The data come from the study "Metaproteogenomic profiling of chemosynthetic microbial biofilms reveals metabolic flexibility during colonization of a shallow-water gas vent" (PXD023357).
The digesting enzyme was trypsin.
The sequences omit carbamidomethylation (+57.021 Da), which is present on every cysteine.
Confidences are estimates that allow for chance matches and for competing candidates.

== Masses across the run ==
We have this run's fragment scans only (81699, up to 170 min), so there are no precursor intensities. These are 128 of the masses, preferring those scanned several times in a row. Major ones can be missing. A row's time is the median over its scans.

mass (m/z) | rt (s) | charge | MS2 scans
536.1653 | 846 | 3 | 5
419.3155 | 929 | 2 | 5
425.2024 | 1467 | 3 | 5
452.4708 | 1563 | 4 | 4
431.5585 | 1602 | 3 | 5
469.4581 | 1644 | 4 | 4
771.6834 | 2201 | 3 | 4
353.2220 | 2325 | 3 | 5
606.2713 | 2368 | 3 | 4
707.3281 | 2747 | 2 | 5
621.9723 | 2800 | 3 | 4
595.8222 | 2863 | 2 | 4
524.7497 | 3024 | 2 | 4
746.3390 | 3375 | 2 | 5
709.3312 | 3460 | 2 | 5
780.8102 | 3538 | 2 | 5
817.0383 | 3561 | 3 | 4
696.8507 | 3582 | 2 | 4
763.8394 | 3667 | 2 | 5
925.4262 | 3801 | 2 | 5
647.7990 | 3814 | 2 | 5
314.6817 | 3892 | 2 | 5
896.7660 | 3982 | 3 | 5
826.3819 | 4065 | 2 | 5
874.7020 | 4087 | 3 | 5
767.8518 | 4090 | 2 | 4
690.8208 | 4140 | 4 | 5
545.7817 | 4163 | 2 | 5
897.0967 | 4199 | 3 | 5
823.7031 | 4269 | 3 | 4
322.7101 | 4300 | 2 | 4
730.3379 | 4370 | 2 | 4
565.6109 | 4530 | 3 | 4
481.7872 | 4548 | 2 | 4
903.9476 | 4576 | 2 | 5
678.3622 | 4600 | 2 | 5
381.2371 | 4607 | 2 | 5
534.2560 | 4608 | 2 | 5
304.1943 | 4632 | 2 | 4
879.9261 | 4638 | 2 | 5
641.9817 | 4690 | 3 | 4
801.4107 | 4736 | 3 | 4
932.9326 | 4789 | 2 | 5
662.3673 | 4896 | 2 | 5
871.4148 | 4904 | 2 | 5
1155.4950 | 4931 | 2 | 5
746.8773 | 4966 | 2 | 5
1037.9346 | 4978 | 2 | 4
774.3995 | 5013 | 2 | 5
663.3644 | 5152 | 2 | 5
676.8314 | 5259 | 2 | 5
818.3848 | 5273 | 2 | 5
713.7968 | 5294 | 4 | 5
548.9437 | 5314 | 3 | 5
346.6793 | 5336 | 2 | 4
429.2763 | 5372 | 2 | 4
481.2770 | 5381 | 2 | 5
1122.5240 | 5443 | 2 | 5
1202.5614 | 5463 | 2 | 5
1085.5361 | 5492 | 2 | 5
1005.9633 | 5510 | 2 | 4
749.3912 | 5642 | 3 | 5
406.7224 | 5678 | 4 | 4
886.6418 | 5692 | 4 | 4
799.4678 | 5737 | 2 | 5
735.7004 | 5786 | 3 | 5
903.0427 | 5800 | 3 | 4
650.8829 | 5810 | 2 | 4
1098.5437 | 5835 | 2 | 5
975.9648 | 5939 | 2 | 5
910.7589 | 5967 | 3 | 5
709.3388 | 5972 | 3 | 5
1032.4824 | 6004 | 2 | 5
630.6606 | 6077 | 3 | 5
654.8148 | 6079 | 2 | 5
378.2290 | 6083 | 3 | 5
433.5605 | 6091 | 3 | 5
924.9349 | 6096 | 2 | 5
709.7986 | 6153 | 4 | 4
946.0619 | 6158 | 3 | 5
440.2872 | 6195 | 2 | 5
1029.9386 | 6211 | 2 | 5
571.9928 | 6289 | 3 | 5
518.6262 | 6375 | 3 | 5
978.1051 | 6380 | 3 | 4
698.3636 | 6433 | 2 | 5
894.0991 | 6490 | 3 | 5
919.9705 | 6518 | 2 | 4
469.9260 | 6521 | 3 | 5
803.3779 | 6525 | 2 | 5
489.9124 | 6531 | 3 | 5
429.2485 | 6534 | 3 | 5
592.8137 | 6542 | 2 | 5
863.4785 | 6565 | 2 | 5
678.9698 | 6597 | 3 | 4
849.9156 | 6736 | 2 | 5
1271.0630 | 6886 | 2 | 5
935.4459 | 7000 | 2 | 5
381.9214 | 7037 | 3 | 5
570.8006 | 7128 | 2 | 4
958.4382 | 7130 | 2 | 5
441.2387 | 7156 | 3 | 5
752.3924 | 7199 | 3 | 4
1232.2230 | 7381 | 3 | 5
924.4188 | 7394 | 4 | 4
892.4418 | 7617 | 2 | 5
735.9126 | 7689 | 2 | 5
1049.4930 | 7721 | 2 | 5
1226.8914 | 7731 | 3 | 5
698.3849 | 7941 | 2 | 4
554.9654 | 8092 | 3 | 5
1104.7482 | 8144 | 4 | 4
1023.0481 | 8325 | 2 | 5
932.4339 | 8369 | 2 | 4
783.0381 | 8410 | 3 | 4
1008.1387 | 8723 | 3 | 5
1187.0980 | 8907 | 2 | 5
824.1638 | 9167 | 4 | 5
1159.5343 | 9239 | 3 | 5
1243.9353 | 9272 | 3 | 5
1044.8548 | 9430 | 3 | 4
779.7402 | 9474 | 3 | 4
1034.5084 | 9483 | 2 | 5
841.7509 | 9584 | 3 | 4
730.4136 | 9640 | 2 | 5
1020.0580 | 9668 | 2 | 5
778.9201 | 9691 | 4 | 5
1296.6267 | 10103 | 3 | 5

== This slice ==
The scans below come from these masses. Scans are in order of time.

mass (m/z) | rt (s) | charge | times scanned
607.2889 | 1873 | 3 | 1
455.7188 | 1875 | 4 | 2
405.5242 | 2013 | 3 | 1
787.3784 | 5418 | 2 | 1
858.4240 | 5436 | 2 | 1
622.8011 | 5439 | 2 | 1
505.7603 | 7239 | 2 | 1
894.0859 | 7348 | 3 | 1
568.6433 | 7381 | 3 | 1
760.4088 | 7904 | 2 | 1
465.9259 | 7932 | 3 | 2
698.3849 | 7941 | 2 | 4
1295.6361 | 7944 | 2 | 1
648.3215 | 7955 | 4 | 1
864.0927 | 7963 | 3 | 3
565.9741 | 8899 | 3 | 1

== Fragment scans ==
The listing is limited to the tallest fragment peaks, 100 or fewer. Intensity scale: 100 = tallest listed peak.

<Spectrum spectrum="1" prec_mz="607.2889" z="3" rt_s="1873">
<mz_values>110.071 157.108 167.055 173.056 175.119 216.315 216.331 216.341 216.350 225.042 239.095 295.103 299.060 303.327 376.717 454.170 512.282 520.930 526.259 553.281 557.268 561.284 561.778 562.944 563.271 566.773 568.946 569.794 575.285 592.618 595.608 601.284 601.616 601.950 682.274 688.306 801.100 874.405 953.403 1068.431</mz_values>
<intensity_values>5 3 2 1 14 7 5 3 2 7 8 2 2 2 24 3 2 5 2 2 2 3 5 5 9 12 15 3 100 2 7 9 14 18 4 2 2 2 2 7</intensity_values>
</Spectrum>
Shortlist:
1. N(deam)GSGHIDDRDHLGNRR [very high, 98%]
Identified fragments: 110.071 immonium H, 157.108 y_1-H2O+, 173.056 b_2+, 175.119 y_1+, 376.717 y_6++, 454.170 b_5+, 512.282 y_8++, 520.930 y_13+++, 561.284 y_9-NH3++, 568.946 y_15+++, 569.794 y_9++, 601.284 p-H2O+++, 601.616 p-NH3+++, 601.950 p-NH3+++ M+1, 682.274 b_7+, 688.306 b_13++, 953.403 b_9+, 1068.431 b_10+

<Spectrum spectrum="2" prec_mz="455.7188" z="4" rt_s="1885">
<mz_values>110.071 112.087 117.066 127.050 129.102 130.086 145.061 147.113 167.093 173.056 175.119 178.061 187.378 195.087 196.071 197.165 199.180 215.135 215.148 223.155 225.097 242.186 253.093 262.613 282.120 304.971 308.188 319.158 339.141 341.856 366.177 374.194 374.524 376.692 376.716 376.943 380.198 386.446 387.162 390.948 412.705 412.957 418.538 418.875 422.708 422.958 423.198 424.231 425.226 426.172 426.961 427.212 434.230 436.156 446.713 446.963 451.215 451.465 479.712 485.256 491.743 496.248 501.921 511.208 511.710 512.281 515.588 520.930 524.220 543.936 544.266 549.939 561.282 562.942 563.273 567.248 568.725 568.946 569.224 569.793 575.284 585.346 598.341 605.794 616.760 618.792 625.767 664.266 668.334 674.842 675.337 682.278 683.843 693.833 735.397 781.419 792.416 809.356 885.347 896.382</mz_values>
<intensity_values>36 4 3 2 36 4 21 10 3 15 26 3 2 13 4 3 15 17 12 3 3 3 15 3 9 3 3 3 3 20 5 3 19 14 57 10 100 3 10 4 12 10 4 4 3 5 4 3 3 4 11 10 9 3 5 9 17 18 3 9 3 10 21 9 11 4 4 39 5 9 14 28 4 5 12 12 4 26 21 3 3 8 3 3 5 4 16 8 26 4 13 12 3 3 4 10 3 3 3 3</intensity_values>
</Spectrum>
Same neutral mass as scan 1, in a different charge state and at about the same time. Recurring here: scan 1's b_2+, b_7+, y_1+, y_6++, y_8++, y_9++, y_13+++ and y_15+++.
Shortlist:
1. N(deam)GSGHIDDRDHLGNRR [very high, 98%]
Identified fragments: 110.071 immonium H, 112.087 immonium R-NH3, 145.061 a_2+, 167.093 int(GH-CO), 173.056 b_2+, 175.119 y_1+, 195.087 int(GH), 225.097 int(DH-CO), 253.093 int(DH), 282.120 int(SGH), 308.188 y_5++, 339.141 int(GSGH), 341.856 y_8+++, 366.177 int(HID), 376.716 y_6++, 380.198 y_9+++, 387.162 int(DDR), 390.948 y_13++++, 412.705 y_14++++, 412.957 y_14++++ M+1, 418.538 y_10+++, 418.875 y_10+++ M+1, 423.198 int(GHID), 425.226 y_7-H2O++, 426.961 y_15++++, 427.212 y_15++++ M+1, 434.230 y_7++, 436.156 b_5-H2O+, 451.215 p-H2O++++, 451.465 p-NH3++++, 485.256 y_4-NH3+, 501.921 y_12+++, 512.281 y_8++, 520.930 y_13+++, 524.220 int(DRDH), 549.939 y_14+++, 561.282 y_9-NH3++, 567.248 b_6+, 568.946 y_15+++, 569.793 y_9++, 598.341 y_5-NH3+, 618.792 y_10-NH3++, 664.266 b_7-H2O+, 674.842 y_11-H2O++, 675.337 y_11-NH3++, 682.278 b_7+, 683.843 y_11++, 735.397 y_6-NH3+

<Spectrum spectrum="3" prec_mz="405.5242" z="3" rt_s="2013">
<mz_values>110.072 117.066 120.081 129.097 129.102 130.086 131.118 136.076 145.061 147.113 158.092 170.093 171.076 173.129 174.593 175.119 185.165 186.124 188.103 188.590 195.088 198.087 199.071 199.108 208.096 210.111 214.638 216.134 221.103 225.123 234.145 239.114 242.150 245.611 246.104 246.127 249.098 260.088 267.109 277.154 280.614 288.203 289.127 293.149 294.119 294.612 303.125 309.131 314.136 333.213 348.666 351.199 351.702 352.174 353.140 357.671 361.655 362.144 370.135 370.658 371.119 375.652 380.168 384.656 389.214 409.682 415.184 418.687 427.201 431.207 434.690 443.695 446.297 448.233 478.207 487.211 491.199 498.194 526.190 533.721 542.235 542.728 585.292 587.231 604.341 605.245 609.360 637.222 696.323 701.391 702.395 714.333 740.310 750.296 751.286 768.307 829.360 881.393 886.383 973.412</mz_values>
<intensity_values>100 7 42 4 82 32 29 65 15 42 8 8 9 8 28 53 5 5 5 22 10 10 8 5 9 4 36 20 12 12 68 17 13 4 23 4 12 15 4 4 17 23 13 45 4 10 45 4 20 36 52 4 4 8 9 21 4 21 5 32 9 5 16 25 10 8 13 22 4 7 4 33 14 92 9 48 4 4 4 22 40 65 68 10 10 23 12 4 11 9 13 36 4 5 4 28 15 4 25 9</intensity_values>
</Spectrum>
Shortlist:
1. IQSGDEHCLR [very high, 99%]
Identified fragments: 110.072 immonium H, 117.066 int(SG-CO), 145.061 int(SG), 158.092 y_1-NH3+, 175.119 y_1+, 225.123 b_2-NH3+, 242.150 b_2+, 249.098 int(EH-H2O), 260.088 int(SGD), 267.109 int(EH), 288.203 y_2+, 293.149 y_4++, 348.666 y_5-H2O++, 357.671 y_5++, 375.652 b_7-NH3++, 415.184 y_6++, 431.207 y_3-NH3+, 434.690 y_7-H2O++, 443.695 y_7++, 448.233 y_3+, 478.207 y_8-H2O++, 487.211 y_8++, 542.235 y_9-H2O++, 542.728 y_9-NH3++, 585.292 y_4+, 696.323 y_5-H2O+, 714.333 y_5+, 829.360 y_6+, 886.383 y_7+, 973.412 y_8+
Likely also present: HTHDNYIVSK (3+), giving 147.113 y_1+, 234.145 y_2+, 239.114 b_2+, 333.213 y_3+, 446.297 y_4+, 491.199 b_4+, 605.245 b_5+, 609.360 y_5+, 768.307 b_6+, 881.393 b_7+

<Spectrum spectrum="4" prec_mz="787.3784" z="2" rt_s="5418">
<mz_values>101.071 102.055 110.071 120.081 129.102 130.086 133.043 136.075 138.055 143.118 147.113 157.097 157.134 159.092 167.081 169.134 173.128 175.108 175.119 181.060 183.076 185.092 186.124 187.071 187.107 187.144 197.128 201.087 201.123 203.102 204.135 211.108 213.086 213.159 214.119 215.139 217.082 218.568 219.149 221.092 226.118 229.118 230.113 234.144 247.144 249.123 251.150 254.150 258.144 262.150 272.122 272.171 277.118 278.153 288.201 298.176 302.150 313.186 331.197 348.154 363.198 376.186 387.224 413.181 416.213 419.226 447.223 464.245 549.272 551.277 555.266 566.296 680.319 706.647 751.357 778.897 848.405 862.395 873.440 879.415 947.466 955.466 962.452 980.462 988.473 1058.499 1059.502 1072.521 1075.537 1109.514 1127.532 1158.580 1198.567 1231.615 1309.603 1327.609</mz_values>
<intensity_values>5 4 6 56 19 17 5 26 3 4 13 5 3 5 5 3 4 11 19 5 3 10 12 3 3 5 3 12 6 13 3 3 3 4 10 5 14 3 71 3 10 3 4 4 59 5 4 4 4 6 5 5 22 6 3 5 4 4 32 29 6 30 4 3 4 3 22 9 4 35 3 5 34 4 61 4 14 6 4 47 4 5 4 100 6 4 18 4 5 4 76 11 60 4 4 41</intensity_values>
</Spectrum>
Shortlist:
1. VFEAFTQADTTTSR [very high, 99%]
Identified fragments: 101.071 immonium Q, 102.055 immonium E, 120.081 immonium F, 175.108 int(TT-CO), 175.119 y_1+, 183.076 int(EA-H2O), 185.092 int(TT-H2O), 187.071 int(AD), 201.087 int(EA), 203.102 int(TT), 217.082 int(DT), 219.149 a_2+, 230.113 int(TQ), 247.144 b_2+, 249.123 int(FT), 262.150 y_2+, 277.118 int(FE), 348.154 int(FEA), 363.198 y_3+, 376.186 b_3+, 419.226 a_4+, 447.223 b_4+, 464.245 y_4+, 555.266 y_10-H2O++, 680.319 y_6+, 751.357 y_7+, 862.395 y_8-NH3+, 879.415 y_8+, 962.452 y_9-H2O+, 980.462 y_9+, 1109.514 y_10-H2O+, 1127.532 y_10+, 1198.567 y_11+, 1309.603 y_12-H2O+, 1327.609 y_12+

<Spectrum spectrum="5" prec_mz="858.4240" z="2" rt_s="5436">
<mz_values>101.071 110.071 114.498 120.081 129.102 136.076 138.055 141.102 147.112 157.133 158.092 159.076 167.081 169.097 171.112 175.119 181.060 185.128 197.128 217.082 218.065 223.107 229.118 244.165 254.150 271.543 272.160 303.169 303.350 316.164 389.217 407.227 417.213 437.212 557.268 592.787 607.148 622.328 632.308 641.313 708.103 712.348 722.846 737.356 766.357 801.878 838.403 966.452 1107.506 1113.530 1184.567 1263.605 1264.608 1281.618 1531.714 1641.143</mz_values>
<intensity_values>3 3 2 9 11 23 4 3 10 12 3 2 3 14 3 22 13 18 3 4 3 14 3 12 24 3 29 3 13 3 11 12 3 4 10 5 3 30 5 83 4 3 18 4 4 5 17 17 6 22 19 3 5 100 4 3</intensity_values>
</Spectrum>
Shortlist:
1. LASYPAFQTDGKFDR [very high, 99%]
Identified fragments: 101.071 immonium Q, 120.081 immonium F, 136.076 immonium Y, 141.102 int(PA-CO), 157.133 a_2+, 158.092 y_1-NH3+, 159.076 int(AS), 169.097 int(PA), 175.119 y_1+, 185.128 b_2+, 217.082 int(TD), 244.165 a_3+, 254.150 b_3-H2O+, 272.160 b_3+, 316.164 int(PAF), 417.213 b_4-H2O+, 437.212 y_3+, 557.268 y_9++, 592.787 y_10++, 622.328 y_5+, 632.308 y_11-H2O++, 641.313 y_11++, 722.846 y_12++, 737.356 y_6+, 766.357 y_13++, 801.878 y_14++, 838.403 y_7+, 966.452 y_8+, 1113.530 y_9+, 1184.567 y_10+, 1263.605 y_11-H2O+, 1264.608 y_11-H2O+ M+1, 1281.618 y_11+, 1531.714 y_13+

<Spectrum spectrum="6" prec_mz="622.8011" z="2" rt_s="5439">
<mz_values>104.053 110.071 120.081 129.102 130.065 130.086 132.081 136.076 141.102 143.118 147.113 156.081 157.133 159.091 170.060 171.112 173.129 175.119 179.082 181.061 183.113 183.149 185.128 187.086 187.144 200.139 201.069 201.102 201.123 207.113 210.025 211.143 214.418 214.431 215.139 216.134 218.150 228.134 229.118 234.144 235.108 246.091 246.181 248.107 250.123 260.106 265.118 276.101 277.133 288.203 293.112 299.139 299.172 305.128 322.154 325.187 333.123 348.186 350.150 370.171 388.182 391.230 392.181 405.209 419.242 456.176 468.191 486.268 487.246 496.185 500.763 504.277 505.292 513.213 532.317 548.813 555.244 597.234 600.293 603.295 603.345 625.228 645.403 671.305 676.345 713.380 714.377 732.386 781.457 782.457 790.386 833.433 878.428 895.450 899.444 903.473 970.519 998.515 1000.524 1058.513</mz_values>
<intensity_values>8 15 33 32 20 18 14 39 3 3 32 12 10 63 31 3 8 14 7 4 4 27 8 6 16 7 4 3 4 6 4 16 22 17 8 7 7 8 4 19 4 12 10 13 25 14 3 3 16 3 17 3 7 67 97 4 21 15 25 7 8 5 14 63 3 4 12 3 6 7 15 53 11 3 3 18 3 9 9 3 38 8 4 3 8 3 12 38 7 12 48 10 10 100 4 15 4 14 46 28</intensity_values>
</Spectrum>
Shortlist:
1. WYYEVVGNSK [very high, 99%]
Identified fragments: 129.102 y_1-H2O+, 130.086 y_1-NH3+, 136.076 immonium Y, 147.113 y_1+, 159.091 immonium W, 201.123 int(EV-CO), 216.134 y_2-H2O+, 229.118 int(EV), 234.144 y_2+, 265.118 int(YE-CO), 293.112 int(YE), 322.154 a_2+, 348.186 y_3+, 350.150 b_2+, 388.182 y_4-NH3+, 392.181 int(YEV), 405.209 y_4+, 456.176 int(YYE), 486.268 y_5-H2O+, 487.246 y_5-NH3+, 504.277 y_5+, 513.213 b_3+, 555.244 int(YYEV), 603.345 y_6+, 714.377 y_7-H2O+, 732.386 y_7+, 878.428 y_8-NH3+, 895.450 y_8+, 1058.513 y_9+

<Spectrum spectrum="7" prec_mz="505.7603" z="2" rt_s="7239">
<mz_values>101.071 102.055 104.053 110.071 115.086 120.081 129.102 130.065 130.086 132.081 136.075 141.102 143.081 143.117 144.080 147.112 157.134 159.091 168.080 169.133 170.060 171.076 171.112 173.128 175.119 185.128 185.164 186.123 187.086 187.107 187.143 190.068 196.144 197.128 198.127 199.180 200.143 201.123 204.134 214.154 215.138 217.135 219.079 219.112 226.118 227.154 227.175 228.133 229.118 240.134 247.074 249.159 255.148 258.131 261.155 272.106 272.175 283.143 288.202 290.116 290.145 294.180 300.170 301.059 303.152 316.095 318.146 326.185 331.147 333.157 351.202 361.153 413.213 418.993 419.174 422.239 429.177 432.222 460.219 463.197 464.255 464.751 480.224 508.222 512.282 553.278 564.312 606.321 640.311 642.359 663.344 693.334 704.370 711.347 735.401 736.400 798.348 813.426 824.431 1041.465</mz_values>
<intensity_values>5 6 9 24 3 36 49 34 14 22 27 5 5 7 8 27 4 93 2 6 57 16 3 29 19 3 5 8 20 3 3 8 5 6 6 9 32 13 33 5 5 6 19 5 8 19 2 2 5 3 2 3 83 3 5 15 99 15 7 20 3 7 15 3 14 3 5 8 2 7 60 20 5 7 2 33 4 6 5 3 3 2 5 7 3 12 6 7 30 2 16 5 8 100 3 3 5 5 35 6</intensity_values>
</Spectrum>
Shortlist:
1. WLASMAFGK [very high, 99%]
Identified fragments: 104.053 immonium M, 120.081 immonium F, 129.102 y_1-H2O+, 130.086 y_1-NH3+, 147.112 y_1+, 157.134 int(LA-CO), 159.091 immonium W, 185.128 int(LA), 186.123 y_2-H2O+, 187.107 y_2-NH3+, 204.134 y_2+, 219.079 int(SM), 219.112 int(AF), 272.106 int(ASM-H2O), 272.175 a_2+, 290.116 int(ASM), 300.170 b_2+, 351.202 y_3+, 361.153 int(ASMA), 422.239 y_4+, 553.278 y_5+, 640.311 y_6+, 693.334 y_7-H2O+, 711.347 y_7+, 824.431 y_8+

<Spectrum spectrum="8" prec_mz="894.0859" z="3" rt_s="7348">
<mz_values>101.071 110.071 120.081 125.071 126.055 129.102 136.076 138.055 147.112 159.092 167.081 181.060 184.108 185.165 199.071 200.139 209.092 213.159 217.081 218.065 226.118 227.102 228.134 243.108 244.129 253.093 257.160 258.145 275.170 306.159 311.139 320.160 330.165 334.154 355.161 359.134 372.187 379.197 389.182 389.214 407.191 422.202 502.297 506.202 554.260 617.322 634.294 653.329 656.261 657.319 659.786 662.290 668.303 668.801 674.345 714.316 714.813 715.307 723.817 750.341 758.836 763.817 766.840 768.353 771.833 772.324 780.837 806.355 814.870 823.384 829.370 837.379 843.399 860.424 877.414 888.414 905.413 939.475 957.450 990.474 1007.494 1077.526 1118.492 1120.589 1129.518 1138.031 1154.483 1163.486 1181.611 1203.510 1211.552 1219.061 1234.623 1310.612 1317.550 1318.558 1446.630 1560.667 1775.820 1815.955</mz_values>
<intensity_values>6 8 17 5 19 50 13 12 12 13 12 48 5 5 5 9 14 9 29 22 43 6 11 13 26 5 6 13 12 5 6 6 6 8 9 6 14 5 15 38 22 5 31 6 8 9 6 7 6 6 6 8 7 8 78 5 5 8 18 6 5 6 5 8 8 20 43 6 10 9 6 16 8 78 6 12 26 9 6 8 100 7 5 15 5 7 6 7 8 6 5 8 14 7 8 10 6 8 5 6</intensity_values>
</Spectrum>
Shortlist:
1. DKYFVDHPDSNQNISW(diox)GDINRK [moderate, 80%]
Identified fragments: 101.071 immonium Q, 110.071 immonium H, 120.081 immonium F, 129.102 y_1-H2O+, 136.076 immonium Y, 147.112 y_1+, 159.092 immonium W, 200.139 int(NI-CO), 226.118 b_2-H2O+, 227.102 b_2-NH3+, 228.134 int(NI), 243.108 int(NQ), 244.129 b_2+, 253.093 int(DH), 257.160 y_4-NH3++, 311.139 int(YF), 379.197 a_3+, 389.182 b_3-H2O+, 407.191 b_3+, 554.260 b_4+, 653.329 b_5+, 656.261 int(PDSNQN), 659.786 b_11++, 714.813 b_12-H2O++, 715.307 b_12-NH3++, 723.817 b_12++, 750.341 b_6-H2O+, 768.353 b_6+, 771.833 b_13-H2O++, 772.324 b_13-NH3++, 780.837 b_13++, 837.379 b_14++, 877.414 a_7+, 888.414 y_15++, 905.413 b_7+, 1007.494 y_8+, 1219.061 y_20++, 1234.623 y_10+, 1318.558 b_11+, 1446.630 b_12+, 1560.667 b_13+, 1775.820 y_15+

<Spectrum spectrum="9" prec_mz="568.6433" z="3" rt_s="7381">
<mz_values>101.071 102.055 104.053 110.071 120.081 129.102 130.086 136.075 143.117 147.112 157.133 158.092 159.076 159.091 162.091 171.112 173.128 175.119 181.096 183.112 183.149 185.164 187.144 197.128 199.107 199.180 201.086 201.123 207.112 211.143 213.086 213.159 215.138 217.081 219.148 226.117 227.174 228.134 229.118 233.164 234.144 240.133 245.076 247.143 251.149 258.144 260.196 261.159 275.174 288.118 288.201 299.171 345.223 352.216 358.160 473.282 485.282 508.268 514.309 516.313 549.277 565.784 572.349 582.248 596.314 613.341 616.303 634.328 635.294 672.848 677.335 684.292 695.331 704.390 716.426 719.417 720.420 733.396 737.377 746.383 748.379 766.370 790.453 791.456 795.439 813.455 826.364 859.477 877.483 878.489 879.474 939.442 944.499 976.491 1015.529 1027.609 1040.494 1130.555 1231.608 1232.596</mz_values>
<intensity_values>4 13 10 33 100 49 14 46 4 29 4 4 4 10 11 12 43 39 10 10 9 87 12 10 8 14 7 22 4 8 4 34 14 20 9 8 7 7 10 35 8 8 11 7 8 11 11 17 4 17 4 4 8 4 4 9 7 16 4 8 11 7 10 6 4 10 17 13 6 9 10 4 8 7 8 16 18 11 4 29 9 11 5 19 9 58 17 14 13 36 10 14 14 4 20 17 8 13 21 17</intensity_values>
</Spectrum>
Shortlist:
1. IVFLTDAMPNRGELK [very high, 99%]
Identified fragments: 102.055 immonium E, 104.053 immonium M, 120.081 immonium F, 129.102 y_1-H2O+, 130.086 y_1-NH3+, 147.112 y_1+, 185.164 a_2+, 213.159 b_2+, 260.196 y_2+, 288.118 int(TDA), 508.268 y_9++, 565.784 y_10++, 616.303 y_11++, 672.848 y_12++, 737.377 y_13-H2O++, 746.383 y_13++, 795.439 y_7-H2O+, 813.455 y_7+, 944.499 y_8+, 1015.529 y_9+, 1130.555 y_10+, 1231.608 y_11+

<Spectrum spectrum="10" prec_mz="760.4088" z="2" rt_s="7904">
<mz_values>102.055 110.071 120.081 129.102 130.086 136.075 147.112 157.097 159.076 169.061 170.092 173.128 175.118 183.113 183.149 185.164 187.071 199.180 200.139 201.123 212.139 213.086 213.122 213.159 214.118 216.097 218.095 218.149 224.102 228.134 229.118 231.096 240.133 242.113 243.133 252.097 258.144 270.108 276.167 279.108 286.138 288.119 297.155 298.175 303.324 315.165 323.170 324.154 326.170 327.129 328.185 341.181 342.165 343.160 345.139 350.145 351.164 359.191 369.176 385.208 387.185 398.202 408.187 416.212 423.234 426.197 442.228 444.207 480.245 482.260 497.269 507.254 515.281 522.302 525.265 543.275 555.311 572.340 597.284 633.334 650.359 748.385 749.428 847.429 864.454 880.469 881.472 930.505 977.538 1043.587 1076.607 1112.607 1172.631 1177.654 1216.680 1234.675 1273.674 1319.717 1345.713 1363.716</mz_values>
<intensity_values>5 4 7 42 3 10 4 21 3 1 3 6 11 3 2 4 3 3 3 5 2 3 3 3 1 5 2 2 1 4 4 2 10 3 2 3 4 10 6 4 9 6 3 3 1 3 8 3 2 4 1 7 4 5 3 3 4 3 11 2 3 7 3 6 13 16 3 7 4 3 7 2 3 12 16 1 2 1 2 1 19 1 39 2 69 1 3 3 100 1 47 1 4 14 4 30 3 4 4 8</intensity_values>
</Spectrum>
Shortlist:
1. GVEGTVIDVQVFTR [very high, 99%]
Identified fragments: 102.055 immonium E, 120.081 immonium F, 129.102 a_2+, 157.097 b_2+, 159.076 int(GT), 169.061 int(EG-H2O), 173.128 int(TV-CO), 175.118 y_1+, 183.113 int(TV-H2O), 185.164 int(VI-CO), 187.071 int(EG), 200.139 int(VQ-CO), 201.123 int(TV), 213.159 int(VI), 228.134 int(VQ), 229.118 int(VE), 258.144 a_3+, 270.108 int(EGT-H2O), 276.167 y_2+, 286.138 b_3+, 288.119 int(EGT), 315.165 a_4+, 328.185 int(VID), 343.160 b_4+, 387.185 int(VEGT), 416.212 a_5+, 423.234 y_3+, 426.197 b_5-H2O+, 442.228 int(DVQV), 444.207 b_5+, 515.281 a_6+, 522.302 y_4+, 525.265 b_6-H2O+, 543.275 b_6+, 633.334 y_5-NH3+, 650.359 y_5+, 749.428 y_6+, 847.429 y_7-NH3+, 864.454 y_7+, 977.538 y_8+, 1076.607 y_9+, 1177.654 y_10+, 1234.675 y_11+, 1363.716 y_12+

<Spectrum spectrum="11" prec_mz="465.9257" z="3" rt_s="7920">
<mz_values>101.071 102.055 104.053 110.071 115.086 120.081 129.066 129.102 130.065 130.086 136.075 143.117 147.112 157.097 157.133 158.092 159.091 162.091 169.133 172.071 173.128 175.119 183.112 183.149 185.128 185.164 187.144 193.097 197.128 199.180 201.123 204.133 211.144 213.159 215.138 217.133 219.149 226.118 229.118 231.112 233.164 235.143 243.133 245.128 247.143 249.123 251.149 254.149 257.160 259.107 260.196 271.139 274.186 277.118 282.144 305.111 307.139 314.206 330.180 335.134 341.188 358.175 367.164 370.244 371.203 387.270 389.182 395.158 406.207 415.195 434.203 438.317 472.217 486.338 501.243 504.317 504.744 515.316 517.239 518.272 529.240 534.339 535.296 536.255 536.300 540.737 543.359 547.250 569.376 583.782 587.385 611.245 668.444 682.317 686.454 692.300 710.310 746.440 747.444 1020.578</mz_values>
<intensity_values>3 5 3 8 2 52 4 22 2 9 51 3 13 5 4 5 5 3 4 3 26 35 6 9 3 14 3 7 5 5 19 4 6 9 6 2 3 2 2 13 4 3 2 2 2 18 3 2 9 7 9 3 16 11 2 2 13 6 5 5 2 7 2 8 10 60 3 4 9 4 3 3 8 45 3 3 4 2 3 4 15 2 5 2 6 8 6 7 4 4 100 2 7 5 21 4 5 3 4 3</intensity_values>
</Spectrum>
Shortlist:
1. EFVGGGYVTVLVR [very high, 99%]
Identified fragments: 102.055 a_1+, 120.081 immonium F, 129.102 int(VG-CO), 136.075 immonium Y, 157.097 int(VG), 158.092 y_1-NH3+, 172.071 int(GGG), 173.128 int(VT-CO), 175.119 y_1+, 183.112 int(VT-H2O), 185.164 int(VL-CO), 201.123 int(VT), 213.159 int(VL), 219.149 int(FV-CO), 247.143 int(FV), 249.123 a_2+, 257.160 y_2-NH3+, 259.107 b_2-H2O+, 271.139 int(VGGG), 274.186 y_2+, 277.118 b_2+, 314.206 int(TVL), 335.134 int(GGGY), 358.175 b_3-H2O+, 370.244 y_3-NH3+, 387.270 y_3+, 415.195 b_4-H2O+, 472.217 b_5-H2O+, 486.338 y_4+, 529.240 b_6-H2O+, 547.250 b_6+, 569.376 y_5-H2O+, 587.385 y_5+, 668.444 y_6-H2O+, 682.317 a_7+, 686.454 y_6+, 692.300 b_7-H2O+, 710.310 b_7+, 1020.578 y_10+

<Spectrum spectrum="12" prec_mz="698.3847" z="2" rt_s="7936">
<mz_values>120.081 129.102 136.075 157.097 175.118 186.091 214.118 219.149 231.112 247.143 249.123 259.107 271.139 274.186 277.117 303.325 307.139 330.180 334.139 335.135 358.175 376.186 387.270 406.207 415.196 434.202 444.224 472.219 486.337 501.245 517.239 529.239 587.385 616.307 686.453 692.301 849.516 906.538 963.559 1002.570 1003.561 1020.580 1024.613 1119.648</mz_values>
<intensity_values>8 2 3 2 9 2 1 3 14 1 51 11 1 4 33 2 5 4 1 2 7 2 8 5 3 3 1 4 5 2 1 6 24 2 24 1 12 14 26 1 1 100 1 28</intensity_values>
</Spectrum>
The same neutral mass as scan 11, at another charge and at about the same time. Shared peaks include that scan's b_2+, y_1+, y_2+, y_3+, y_4+, y_5+, y_6+ and y_10+.
Shortlist:
1. EFVGGGYVTVLVR [very high, 99%]
Identified fragments: 120.081 immonium F, 129.102 int(VG-CO), 136.075 immonium Y, 157.097 int(VG), 175.118 y_1+, 214.118 int(VGG), 219.149 int(FV-CO), 247.143 int(FV), 249.123 a_2+, 259.107 b_2-H2O+, 271.139 int(VGGG), 274.186 y_2+, 277.117 b_2+, 335.135 int(GGGY), 358.175 b_3-H2O+, 376.186 b_3+, 387.270 y_3+, 415.196 b_4-H2O+, 472.219 b_5-H2O+, 486.337 y_4+, 529.239 b_6-H2O+, 587.385 y_5+, 686.453 y_6+, 692.301 b_7-H2O+, 849.516 y_7+, 906.538 y_8+, 963.559 y_9+, 1002.570 y_10-H2O+, 1003.561 y_10-NH3+, 1020.580 y_10+, 1119.648 y_11+

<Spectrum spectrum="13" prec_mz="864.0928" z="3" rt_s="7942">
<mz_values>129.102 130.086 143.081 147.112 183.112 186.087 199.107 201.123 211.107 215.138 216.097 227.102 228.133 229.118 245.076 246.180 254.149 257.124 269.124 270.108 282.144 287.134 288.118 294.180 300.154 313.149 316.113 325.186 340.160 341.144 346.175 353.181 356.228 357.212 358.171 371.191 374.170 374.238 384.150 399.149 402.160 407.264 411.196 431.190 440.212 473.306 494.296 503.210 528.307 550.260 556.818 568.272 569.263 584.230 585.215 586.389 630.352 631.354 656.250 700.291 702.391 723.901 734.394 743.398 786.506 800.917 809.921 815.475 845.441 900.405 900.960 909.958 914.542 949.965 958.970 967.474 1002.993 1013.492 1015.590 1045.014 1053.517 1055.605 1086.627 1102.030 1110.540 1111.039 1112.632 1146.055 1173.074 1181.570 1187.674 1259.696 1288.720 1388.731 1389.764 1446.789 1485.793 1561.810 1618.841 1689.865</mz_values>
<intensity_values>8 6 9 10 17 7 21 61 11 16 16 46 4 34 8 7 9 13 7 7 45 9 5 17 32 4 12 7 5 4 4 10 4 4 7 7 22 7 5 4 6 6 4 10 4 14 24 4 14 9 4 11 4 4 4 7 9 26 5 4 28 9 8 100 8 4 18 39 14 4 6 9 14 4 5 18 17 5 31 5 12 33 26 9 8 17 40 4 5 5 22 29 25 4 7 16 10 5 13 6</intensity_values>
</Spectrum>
Shortlist:
1. EVAANTADEAGDGTTTATVLAHSIFK [very high, 99%]
Identified fragments: 129.102 y_1-H2O+, 130.086 y_1-NH3+, 143.081 int(AA), 147.112 y_1+, 186.087 int(AN), 201.123 a_2+, 211.107 b_2-H2O+, 216.097 int(NT), 229.118 b_2+, 245.076 int(DE), 257.124 int(AAN), 269.124 int(ANT-H2O), 270.108 int(TAD-H2O), 282.144 b_3-H2O+, 287.134 int(ANT), 288.118 int(TAD), 294.180 y_2+, 300.154 b_3+, 316.113 int(ADE), 353.181 b_4-H2O+, 358.171 int(AANT), 371.191 b_4+, 402.160 int(NTAD), 407.264 y_3+, 494.296 y_4+, 568.272 b_6-H2O+, 631.354 y_5+, 702.391 y_6+, 723.901 y_14++, 800.917 y_16-H2O++, 809.921 y_16++, 815.475 y_7+, 845.441 y_17++, 900.960 y_18-H2O++, 909.958 y_18++, 914.542 y_8+, 958.970 y_19-NH3++, 967.474 y_19++, 1002.993 y_20++, 1015.590 y_9+, 1045.014 y_21-NH3++, 1053.517 y_21++, 1086.627 y_10+, 1102.030 y_22-NH3++, 1110.540 y_22++, 1111.039 y_22++ M+1, 1146.055 y_23++, 1181.570 y_24++, 1187.674 y_11+, 1288.720 y_12+, 1389.764 y_13+, 1446.789 y_14+, 1561.810 y_15+, 1618.841 y_16+, 1689.865 y_17+

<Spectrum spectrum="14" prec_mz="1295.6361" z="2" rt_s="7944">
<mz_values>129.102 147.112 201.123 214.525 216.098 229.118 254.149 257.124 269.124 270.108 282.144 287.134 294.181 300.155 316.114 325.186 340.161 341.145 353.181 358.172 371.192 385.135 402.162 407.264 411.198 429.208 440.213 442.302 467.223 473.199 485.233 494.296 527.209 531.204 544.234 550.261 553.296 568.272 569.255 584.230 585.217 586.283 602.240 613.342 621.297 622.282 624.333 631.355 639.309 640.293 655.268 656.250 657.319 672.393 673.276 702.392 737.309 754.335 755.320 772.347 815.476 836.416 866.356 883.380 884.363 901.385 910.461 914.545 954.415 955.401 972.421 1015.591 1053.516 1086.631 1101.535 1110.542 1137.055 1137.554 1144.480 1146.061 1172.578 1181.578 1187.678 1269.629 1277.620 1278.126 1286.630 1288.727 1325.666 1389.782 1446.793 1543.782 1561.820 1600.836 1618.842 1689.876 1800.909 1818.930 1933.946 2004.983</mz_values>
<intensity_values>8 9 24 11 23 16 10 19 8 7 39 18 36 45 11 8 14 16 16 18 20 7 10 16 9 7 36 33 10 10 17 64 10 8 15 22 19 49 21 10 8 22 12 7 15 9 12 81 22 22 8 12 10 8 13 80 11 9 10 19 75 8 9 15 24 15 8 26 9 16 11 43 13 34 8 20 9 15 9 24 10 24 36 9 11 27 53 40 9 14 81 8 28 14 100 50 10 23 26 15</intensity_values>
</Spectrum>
The same neutral mass as scan 13, in a different charge state and at about the same time. Shared peaks include scan 13's y_14+, y_15+, y_16+, y_17+, y_21++, y_22++, y_23++ and y_24++.
Shortlist:
1. EVAANTADEAGDGTTTATVLAHSIFK [very high, 99%]
Identified fragments: 129.102 y_1-H2O+, 147.112 y_1+, 201.123 a_2+, 216.098 int(NT), 229.118 b_2+, 257.124 int(AAN), 269.124 int(ANT-H2O), 282.144 b_3-H2O+, 287.134 int(ANT), 294.181 y_2+, 300.155 b_3+, 316.114 int(ADE), 353.181 b_4-H2O+, 358.172 int(AANT), 371.192 b_4+, 402.162 int(NTAD), 407.264 y_3+, 467.223 b_5-H2O+, 485.233 b_5+, 494.296 y_4+, 568.272 b_6-H2O+, 569.255 b_6-NH3+, 586.283 b_6+, 613.342 y_5-H2O+, 631.355 y_5+, 639.309 b_7-H2O+, 640.293 b_7-NH3+, 657.319 b_7+, 702.392 y_6+, 754.335 b_8-H2O+, 755.320 b_8-NH3+, 772.347 b_8+, 815.476 y_7+, 883.380 b_9-H2O+, 884.363 b_9-NH3+, 901.385 b_9+, 914.545 y_8+, 954.415 b_10-H2O+, 955.401 b_10-NH3+, 972.421 b_10+, 1015.591 y_9+, 1053.516 y_21++, 1086.631 y_10+, 1101.535 y_22-H2O++, 1110.542 y_22++, 1137.055 y_23-H2O++, 1137.554 y_23-NH3++, 1144.480 b_12+, 1146.061 y_23++, 1172.578 y_24-H2O++, 1181.578 y_24++, 1187.678 y_11+, 1286.630 p-H2O++, 1288.727 y_12+, 1389.782 y_13+, 1446.793 y_14+, 1561.820 y_15+, 1600.836 y_16-H2O+, 1618.842 y_16+, 1689.876 y_17+, 1800.909 y_18-H2O+, 1818.930 y_18+, 1933.946 y_19+, 2004.983 y_20+

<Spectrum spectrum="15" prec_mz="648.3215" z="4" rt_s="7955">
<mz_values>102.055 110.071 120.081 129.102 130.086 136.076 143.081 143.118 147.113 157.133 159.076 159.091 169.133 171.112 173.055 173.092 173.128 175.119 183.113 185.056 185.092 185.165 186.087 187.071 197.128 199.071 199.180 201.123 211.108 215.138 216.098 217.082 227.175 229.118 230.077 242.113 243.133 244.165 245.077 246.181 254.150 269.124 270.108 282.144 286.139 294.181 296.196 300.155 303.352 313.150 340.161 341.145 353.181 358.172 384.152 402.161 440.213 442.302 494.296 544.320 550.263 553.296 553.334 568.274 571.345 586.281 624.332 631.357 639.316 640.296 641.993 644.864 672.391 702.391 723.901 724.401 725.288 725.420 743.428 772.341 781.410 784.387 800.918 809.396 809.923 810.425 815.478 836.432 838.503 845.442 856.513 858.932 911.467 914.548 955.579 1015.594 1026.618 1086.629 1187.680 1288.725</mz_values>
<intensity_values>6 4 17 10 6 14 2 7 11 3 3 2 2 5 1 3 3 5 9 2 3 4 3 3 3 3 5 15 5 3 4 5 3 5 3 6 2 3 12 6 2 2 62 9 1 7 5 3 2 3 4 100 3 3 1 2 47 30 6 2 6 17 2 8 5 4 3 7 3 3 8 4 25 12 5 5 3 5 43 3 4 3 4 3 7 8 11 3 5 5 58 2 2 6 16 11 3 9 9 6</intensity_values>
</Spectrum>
The same neutral mass as scan 13, at another charge and at about the same time. The peaks in common include scan 13's y_8+, y_9+, y_10+, y_11+, y_12+, y_14++, y_16++ and y_17++.
Shortlist:
1. EVAANTADEAGDGTTTATVLAHSIFK [very high, 99%]
Identified fragments: 102.055 a_1+, 110.071 immonium H, 120.081 immonium F, 129.102 y_1-H2O+, 130.086 y_1-NH3+, 147.113 y_1+, 201.123 a_2+, 211.108 b_2-H2O+, 229.118 b_2+, 230.077 int(GDG), 282.144 b_3-H2O+, 294.181 y_2+, 300.155 b_3+, 353.181 b_4-H2O+, 358.172 int(AANT), 402.161 int(NTAD), 494.296 y_4+, 568.274 b_6-H2O+, 586.281 b_6+, 631.357 y_5+, 639.316 b_7-H2O+, 640.296 b_7-NH3+, 644.864 y_12++, 702.391 y_6+, 723.901 y_14++, 724.401 y_14++ M+1, 772.341 b_8+, 781.410 y_15++, 800.918 y_16-H2O++, 809.923 y_16++, 810.425 y_16++ M+1, 815.478 y_7+, 836.432 y_17-H2O++, 845.442 y_17++, 914.548 y_8+, 1015.594 y_9+, 1086.629 y_10+, 1187.680 y_11+, 1288.725 y_12+

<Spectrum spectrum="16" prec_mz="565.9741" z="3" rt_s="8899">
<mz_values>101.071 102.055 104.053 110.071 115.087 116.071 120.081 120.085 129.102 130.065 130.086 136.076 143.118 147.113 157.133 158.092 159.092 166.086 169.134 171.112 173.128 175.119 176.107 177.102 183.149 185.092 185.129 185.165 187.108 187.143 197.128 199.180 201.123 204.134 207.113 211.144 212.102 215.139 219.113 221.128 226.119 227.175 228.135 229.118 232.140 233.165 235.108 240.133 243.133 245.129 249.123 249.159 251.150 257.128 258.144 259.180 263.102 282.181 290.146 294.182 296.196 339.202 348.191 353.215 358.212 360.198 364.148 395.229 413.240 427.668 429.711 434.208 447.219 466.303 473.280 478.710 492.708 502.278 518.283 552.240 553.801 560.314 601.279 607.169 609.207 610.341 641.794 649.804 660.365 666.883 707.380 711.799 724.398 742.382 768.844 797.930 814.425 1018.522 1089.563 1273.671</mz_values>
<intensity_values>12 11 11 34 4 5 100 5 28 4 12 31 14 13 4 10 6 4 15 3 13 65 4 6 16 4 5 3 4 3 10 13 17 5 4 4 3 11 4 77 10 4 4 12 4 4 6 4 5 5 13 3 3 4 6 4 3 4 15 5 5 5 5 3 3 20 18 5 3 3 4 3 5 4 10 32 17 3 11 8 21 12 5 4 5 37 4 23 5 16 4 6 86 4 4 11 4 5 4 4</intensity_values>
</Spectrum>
Shortlist:
1. TFDILAYLALREDR [very high, 99%]
Identified fragments: 102.055 immonium E, 120.081 immonium F, 136.076 immonium Y, 157.133 int(LA-CO), 158.092 y_1-NH3+, 175.119 y_1+, 185.129 int(LA), 199.180 int(IL-CO), 201.123 int(DI-CO), 207.113 int(AY-CO), 221.128 a_2+, 227.175 int(IL), 229.118 int(DI), 235.108 int(AY), 249.123 b_2+, 263.102 int(FD), 290.146 y_2+, 348.191 int(LAY), 364.148 b_3+, 413.240 int(DILA), 518.283 y_8++, 553.801 y_9++, 610.341 y_10++, 666.883 y_11++, 724.398 y_12++, 742.382 y_6-NH3+, 797.930 y_13++, 1018.522 y_8-NH3+, 1089.563 y_9-NH3+

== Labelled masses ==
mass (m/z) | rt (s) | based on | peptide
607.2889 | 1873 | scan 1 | N(deam)GSGHIDDRDHLGNRR
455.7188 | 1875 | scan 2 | N(deam)GSGHIDDRDHLGNRR
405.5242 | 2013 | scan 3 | IQSGDEHCLR
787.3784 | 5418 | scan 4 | VFEAFTQADTTTSR
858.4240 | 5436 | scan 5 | LASYPAFQTDGKFDR
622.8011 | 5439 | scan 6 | WYYEVVGNSK
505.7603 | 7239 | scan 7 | WLASMAFGK
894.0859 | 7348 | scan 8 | DKYFVDHPDSNQNISW(diox)GDINRK (uncertain)
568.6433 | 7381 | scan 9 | IVFLTDAMPNRGELK
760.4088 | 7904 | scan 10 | GVEGTVIDVQVFTR
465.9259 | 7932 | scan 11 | EFVGGGYVTVLVR
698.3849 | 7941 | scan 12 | EFVGGGYVTVLVR
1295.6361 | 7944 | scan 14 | EVAANTADEAGDGTTTATVLAHSIFK
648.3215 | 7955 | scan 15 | EVAANTADEAGDGTTTATVLAHSIFK
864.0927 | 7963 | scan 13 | EVAANTADEAGDGTTTATVLAHSIFK
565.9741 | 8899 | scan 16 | TFDILAYLALREDR